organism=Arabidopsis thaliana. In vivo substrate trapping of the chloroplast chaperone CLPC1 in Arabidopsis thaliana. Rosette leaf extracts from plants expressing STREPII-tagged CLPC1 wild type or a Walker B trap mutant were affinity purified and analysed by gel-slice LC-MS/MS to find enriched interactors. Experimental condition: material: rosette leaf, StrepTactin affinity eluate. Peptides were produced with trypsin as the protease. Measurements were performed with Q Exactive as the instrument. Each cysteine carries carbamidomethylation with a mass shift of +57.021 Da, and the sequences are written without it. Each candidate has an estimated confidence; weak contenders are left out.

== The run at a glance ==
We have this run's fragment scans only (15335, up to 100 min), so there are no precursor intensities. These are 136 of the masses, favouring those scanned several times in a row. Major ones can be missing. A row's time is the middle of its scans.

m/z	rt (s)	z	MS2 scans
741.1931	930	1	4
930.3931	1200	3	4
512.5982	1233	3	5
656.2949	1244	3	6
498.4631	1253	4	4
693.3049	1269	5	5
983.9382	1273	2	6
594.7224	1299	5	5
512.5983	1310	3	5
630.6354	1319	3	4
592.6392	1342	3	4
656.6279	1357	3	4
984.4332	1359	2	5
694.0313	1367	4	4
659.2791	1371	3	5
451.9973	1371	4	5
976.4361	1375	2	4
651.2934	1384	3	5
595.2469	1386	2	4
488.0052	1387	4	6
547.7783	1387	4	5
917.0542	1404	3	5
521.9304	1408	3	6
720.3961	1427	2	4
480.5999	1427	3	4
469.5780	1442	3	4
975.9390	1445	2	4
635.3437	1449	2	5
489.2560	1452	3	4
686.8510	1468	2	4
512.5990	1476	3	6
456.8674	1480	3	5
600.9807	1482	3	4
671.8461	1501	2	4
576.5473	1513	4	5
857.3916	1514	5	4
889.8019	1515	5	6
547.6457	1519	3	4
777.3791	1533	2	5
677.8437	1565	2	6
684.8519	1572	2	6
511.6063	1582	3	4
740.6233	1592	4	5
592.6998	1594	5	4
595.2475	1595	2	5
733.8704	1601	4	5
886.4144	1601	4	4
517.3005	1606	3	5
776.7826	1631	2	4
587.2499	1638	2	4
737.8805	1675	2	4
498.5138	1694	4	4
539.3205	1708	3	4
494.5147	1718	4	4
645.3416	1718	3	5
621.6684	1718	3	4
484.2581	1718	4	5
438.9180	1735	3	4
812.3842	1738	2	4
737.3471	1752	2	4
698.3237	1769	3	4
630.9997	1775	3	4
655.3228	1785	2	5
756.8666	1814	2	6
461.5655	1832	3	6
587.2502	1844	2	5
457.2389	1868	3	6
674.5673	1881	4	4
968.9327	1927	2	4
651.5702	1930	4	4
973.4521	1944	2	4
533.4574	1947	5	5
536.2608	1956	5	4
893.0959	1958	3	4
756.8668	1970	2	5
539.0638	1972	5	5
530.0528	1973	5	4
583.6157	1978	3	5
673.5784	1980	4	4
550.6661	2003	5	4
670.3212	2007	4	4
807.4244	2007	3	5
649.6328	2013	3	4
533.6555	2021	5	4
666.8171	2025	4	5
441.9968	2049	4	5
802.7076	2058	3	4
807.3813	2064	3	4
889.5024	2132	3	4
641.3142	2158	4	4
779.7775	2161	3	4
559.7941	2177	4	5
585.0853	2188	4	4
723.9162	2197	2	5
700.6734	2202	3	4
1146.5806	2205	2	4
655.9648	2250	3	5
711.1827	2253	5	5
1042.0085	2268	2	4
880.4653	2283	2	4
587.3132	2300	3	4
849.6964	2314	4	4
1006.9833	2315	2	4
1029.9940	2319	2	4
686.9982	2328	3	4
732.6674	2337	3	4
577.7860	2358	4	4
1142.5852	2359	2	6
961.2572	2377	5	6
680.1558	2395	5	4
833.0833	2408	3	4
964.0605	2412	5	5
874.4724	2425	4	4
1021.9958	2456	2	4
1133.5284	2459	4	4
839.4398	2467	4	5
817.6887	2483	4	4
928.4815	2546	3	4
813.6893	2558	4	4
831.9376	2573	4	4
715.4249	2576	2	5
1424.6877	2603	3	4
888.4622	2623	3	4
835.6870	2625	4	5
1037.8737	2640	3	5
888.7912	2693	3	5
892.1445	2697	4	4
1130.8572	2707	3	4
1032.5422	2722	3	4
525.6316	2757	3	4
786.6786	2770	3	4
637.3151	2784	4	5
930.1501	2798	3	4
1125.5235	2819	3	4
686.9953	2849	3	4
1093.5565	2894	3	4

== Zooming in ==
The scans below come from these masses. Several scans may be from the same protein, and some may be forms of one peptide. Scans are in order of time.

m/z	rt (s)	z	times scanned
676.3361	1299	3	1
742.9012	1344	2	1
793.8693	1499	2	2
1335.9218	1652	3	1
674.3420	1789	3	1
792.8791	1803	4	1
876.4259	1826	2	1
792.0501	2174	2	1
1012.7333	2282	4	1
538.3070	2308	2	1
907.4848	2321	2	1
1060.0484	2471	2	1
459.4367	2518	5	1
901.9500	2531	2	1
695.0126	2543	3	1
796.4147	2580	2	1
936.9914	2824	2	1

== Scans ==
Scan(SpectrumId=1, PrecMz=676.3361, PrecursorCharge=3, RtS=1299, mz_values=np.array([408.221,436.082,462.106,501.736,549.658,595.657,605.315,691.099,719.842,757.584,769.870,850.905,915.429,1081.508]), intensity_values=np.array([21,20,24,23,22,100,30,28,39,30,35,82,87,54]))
Candidates, best first:
- VVQYVNDKTEDLSQSSSK (0.60)
- none of these (0.40)
Annotation: 719.842 [y13²⁺], 850.905 [y15²⁺], 1081.508 [y10]

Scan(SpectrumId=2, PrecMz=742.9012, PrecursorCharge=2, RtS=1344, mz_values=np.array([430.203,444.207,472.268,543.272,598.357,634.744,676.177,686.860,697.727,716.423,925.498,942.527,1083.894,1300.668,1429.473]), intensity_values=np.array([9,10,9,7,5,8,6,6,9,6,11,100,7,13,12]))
Candidates, best first:
- INSEVVNISLPDGK (0.60)
- none of these (0.40)
Annotation: 444.207 [b4], 543.272 [b5], 925.498 [y9-NH3], 942.527 [y9]

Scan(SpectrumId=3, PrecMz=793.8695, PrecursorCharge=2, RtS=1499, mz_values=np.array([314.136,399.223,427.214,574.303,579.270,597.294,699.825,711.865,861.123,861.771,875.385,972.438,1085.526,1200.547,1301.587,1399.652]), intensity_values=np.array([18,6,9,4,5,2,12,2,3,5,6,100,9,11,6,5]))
Candidates, best first:
- STPTDLPGEDVADNR (0.99)
Annotation: 314.136 [int(PTD)], 574.303 [y5], 597.294 [b6-H2O], 699.825 [y13²⁺], 875.385 [y8], 972.438 [y9], 1085.526 [y10], 1200.547 [y11], 1301.587 [y12]

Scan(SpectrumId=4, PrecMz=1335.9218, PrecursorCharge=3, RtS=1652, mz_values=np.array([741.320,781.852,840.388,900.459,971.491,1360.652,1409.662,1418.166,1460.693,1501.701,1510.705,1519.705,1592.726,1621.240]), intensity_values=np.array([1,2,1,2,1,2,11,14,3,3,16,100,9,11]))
Candidates, best first: no peptide assigned

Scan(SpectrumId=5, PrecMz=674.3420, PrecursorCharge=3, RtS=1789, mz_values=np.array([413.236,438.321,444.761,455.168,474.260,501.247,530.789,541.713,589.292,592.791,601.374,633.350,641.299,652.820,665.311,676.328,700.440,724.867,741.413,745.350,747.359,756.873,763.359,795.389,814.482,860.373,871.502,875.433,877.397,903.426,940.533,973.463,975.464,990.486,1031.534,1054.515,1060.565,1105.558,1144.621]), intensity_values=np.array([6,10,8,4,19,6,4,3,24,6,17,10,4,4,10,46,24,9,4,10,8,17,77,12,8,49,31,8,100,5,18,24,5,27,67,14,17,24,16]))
Candidates, best first:
- KPVLYVGGGCLNSSDELGR (0.99)
Annotation: 474.260 [y4], 589.292 [y5], 601.374 [b5], 676.328 [y6], 700.440 [b6], 745.350 [y7-H2O], 763.359 [y7], 814.482 [b8], 860.373 [y8-NH3], 871.502 [b9], 877.397 [y8], 973.463 [y9-NH3], 990.486 [y9], 1031.534 [b10], 1144.621 [b11]

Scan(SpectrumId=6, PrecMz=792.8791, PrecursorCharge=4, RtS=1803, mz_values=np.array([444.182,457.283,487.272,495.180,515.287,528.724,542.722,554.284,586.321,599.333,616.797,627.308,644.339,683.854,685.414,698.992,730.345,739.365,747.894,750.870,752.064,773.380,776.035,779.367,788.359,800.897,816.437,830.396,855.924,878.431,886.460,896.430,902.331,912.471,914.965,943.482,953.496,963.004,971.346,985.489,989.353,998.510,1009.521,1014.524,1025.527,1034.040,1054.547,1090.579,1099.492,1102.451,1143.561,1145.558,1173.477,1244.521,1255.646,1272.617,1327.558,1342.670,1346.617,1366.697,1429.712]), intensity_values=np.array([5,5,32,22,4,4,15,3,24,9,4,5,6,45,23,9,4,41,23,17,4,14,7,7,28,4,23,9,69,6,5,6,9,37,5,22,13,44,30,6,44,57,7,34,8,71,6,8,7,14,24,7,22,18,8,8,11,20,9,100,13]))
Candidates, best first:
- HFDGSEDNSLAATLSEKPSQTHMVVPSQR (0.99)
Annotation: 487.272 [y4], 495.180 [b9²⁺], 542.722 [b10-H2O²⁺], 586.321 [y5], 683.854 [y12²⁺], 747.894 [y13²⁺], 816.437 [y7], 855.924 [y15²⁺], 902.331 [b8], 912.471 [y16²⁺], 953.496 [y8], 963.004 [y17²⁺], 971.346 [b9-H2O], 989.353 [b9], 998.510 [y18²⁺], 1025.527 [y19-NH3²⁺], 1034.040 [y19²⁺], 1054.547 [y9], 1090.579 [y20²⁺], 1099.492 [b21-H2O²⁺], 1102.451 [b10], 1173.477 [b11], 1244.521 [b12], 1327.558 [b13-H2O], 1366.697 [y12]

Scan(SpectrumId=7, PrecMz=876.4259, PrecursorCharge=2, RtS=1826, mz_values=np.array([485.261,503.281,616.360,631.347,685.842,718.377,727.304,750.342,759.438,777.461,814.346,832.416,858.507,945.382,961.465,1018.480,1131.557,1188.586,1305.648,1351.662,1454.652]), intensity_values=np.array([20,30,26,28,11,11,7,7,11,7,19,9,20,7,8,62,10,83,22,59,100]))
Candidates, best first:
- EASLYGLGENSQAN[Deamidated]GIK (0.90)
Annotation: 503.281 [y5], 631.347 [y6], 718.377 [y7], 832.416 [y8], 961.465 [y9], 1018.480 [y10], 1131.557 [y11], 1188.586 [y12], 1351.662 [y13]

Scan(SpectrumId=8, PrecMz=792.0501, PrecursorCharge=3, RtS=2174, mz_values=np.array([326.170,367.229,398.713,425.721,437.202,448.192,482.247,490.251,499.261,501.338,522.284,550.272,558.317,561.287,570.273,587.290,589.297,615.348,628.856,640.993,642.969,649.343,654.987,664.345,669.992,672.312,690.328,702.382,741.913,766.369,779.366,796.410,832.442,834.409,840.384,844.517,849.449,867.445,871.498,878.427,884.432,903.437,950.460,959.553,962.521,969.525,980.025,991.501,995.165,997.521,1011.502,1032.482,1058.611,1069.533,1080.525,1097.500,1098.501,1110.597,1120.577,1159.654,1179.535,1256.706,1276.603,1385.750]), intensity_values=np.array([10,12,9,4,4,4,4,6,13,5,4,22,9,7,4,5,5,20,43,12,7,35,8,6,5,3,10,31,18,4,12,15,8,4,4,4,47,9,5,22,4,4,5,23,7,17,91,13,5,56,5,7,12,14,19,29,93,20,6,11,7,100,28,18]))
Candidates, best first:
- HAGGNIVFASGSPFENVELEN[Deamidated]GK (0.90)
Annotation: 398.713 [b8²⁺], 550.272 [b6], 561.287 [y5], 589.297 [b13-H2O²⁺], 649.343 [b7], 672.312 [y6-H2O], 690.328 [y6], 796.410 [b8], 867.445 [b9], 903.437 [y8], 1011.502 [b11], 1032.482 [y9], 1080.525 [b12-H2O], 1276.603 [y11]

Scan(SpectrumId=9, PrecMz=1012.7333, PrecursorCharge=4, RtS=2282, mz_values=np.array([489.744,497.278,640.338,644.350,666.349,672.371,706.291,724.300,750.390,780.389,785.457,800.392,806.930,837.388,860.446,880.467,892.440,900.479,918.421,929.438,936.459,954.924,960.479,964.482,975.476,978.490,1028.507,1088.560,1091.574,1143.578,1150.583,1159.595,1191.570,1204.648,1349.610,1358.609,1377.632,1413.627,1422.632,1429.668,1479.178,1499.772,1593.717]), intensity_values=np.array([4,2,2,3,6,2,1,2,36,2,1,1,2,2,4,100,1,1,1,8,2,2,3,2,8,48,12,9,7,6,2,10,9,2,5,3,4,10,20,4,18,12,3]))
Candidates, best first:
- FIHVSTDEVYGETDEDALVGNHEASQLLPTNPYSATK (0.90)
Annotation: 489.744 [y9²⁺], 666.349 [y6], 780.389 [y7], 800.392 [b7], 929.438 [b8], 960.479 [y9-H2O], 964.482 [y18²⁺], 978.490 [y9], 1028.507 [b9], 1091.574 [y10], 1191.570 [b10], 1204.648 [y11], 1349.610 [b25-H2O²⁺], 1358.609 [b25²⁺], 1377.632 [b12], 1413.627 [b26-H2O²⁺], 1422.632 [b26²⁺], 1479.178 [b27²⁺], 1593.717 [b14]

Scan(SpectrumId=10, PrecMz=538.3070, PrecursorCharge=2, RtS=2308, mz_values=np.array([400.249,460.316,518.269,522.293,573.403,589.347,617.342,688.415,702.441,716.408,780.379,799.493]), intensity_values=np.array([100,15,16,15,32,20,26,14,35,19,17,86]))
Candidates, best first:
- EFPELLSIK (0.90)
Annotation: 400.249 [y7²⁺], 460.316 [y4], 573.403 [y5], 702.441 [y6], 799.493 [y7]
Probably co-isolated: RPYTVVLFDEIEK, charge 3, m/z 536.96; its peaks: 518.269 [b4], 617.342 [b5], 716.408 [b6], 780.379 [y6]

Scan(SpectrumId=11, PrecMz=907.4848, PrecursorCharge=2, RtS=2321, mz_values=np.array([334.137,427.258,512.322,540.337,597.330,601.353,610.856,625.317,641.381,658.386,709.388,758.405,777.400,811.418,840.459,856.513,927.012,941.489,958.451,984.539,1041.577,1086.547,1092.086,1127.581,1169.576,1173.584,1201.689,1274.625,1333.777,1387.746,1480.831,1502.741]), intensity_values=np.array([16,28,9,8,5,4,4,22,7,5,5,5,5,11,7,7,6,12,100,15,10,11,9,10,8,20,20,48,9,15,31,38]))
Candidates, best first:
- VVLDITSKPPSTIEWE (0.90)
Annotation: 334.137 [y2], 427.258 [b4], 540.337 [b5], 610.856 [b12-H2O²⁺], 625.317 [int(PPSTIE)], 641.381 [b6], 856.513 [b8], 958.451 [y8], 1086.547 [y9], 1173.584 [y10], 1274.625 [y11], 1333.777 [b13-H2O], 1480.831 [b14], 1502.741 [y13]

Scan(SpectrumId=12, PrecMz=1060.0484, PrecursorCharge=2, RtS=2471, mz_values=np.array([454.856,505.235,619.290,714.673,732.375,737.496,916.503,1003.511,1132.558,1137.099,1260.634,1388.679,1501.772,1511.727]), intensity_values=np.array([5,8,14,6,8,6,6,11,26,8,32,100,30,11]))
Candidates, best first:
- IFVEELGAQESALLNCTPK (0.90)
Annotation: 505.235 [y4], 619.290 [y5], 732.375 [y6], 916.503 [y8], 1003.511 [y9], 1132.558 [y10], 1260.634 [y11], 1388.679 [y13], 1501.772 [y14]

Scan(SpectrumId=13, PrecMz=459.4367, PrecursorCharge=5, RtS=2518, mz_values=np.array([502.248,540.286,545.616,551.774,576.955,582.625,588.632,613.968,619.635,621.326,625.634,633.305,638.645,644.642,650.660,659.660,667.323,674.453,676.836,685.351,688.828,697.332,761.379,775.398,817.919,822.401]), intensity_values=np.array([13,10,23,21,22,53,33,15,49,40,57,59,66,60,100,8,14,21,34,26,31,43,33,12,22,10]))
Candidates, best first: none found

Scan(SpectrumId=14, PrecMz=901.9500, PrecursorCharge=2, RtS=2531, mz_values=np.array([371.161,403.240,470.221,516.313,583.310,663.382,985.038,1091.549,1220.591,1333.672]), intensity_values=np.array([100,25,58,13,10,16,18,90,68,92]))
Candidates, best first:
- DPKEISWCHVKEFK (0.60)
- none of these (0.40)
Annotation: 470.221 [b4], 583.310 [b5], 1220.591 [y9], 1333.672 [y10]

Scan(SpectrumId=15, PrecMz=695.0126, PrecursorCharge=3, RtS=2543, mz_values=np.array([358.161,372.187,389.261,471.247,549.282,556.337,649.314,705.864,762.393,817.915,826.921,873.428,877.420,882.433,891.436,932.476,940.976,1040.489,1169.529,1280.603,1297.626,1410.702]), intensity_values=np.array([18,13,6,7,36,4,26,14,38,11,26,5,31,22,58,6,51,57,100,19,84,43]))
Candidates, best first:
- AMVEELLKEYDNVCTLR (0.99)
Annotation: 358.161 [int(VEE)], 471.247 [int(VEEL)], 549.282 [y4], 649.314 [y10²⁺], 705.864 [y11²⁺], 762.393 [y6], 817.915 [y13-H2O²⁺], 826.921 [y13²⁺], 877.420 [y7], 882.433 [y14-H2O²⁺], 891.436 [y14²⁺], 940.976 [y15²⁺], 1040.489 [y8], 1169.529 [y9], 1280.603 [y10-NH3], 1297.626 [y10], 1410.702 [y11]

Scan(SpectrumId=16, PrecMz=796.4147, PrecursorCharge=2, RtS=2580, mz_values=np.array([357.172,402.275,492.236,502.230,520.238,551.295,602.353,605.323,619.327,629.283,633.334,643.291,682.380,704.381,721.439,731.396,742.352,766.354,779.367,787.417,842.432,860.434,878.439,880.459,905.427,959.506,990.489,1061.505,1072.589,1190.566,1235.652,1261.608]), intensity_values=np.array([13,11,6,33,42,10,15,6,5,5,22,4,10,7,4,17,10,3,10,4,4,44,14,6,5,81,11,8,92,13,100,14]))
Candidates, best first:
- [Acetyl]-ADKYIVEEAEALAK (0.99)
Annotation: 357.172 [b3], 402.275 [y4], 502.230 [b4-H2O], 520.238 [b4], 602.353 [y6], 633.334 [b5], 682.380 [y12²⁺], 731.396 [y7], 787.417 [precursor-H2O²⁺], 842.432 [y8-H2O], 860.434 [y8], 959.506 [y9], 990.489 [b8], 1061.505 [b9], 1072.589 [y10], 1190.566 [b10], 1235.652 [y11], 1261.608 [b11]

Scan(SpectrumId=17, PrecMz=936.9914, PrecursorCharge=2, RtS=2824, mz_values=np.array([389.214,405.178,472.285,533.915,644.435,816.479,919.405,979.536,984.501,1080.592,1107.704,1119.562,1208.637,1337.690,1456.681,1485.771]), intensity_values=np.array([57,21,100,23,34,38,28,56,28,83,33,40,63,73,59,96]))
Candidates, best first:
- FIQFEQTYGDLASILK (0.90)
Annotation: 389.214 [b3], 405.178 [int(QFE)], 644.435 [y6], 816.479 [y8], 979.536 [y9], 1080.592 [y10], 1208.637 [y11], 1337.690 [y12]

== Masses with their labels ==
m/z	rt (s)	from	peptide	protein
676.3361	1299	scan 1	VVQYVNDKTEDLSQSSSK (uncertain)	hypothetical protein (A0A7G2F241), if the peptide is right
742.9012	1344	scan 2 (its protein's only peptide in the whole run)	INSEVVNISLPDGK (uncertain)	WAKL6, if the peptide is right (rests on one peptide)
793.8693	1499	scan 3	STPTDLPGEDVADNR	NADP-ME2
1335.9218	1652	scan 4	unassigned	-
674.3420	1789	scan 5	KPVLYVGGGCLNSSDELGR	ALS
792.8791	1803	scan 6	HFDGSEDNSLAATLSEKPSQTHMVVPSQR	RHM1
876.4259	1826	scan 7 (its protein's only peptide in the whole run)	EASLYGLGENSQAN[Deamidated]GIK	XYL1 (rests on one peptide)
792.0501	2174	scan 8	HAGGNIVFASGSPFENVELEN[Deamidated]GK	NAD-ME2
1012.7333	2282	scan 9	FIHVSTDEVYGETDEDALVGNHEASQLLPTNPYSATK	RHM1
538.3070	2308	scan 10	EFPELLSIK	RHM1
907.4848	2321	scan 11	VVLDITSKPPSTIEWE	GMP synthase [glutamine-hydrolyzing] (Q9CAD1)
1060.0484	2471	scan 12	IFVEELGAQESALLNCTPK	At1g23190
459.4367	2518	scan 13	unassigned	-
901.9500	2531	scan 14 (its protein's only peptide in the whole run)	DPKEISWCHVKEFK (uncertain)	Uncharacterized protein (A0A654EKW0), if the peptide is right (rests on one peptide)
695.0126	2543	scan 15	AMVEELLKEYDNVCTLR	RHM1
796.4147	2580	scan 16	[Acetyl]-ADKYIVEEAEALAK	CSTF77
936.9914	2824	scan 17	FIQFEQTYGDLASILK	CSTF77

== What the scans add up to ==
- Scans 6, 9, 10 and 15: 4 peptides of Trifunctional UDP-glucose 4,6-dehydratase/UDP-4-keto-6-deoxy-D-glucose 3,5-epimerase/UDP-4-keto-L-rhamnose-reductase RHM1 (RHM1, Q9SYM5). These scans cover residues 127-163, 347-375, 521-537 and 647-655 of its 669 residues.
- Scans 16 and 17: 2 peptides of Cleavage stimulation factor subunit 77 (CSTF77, Q8GUP1). These scans cover residues 2-15 and 444-459 of its 734 residues.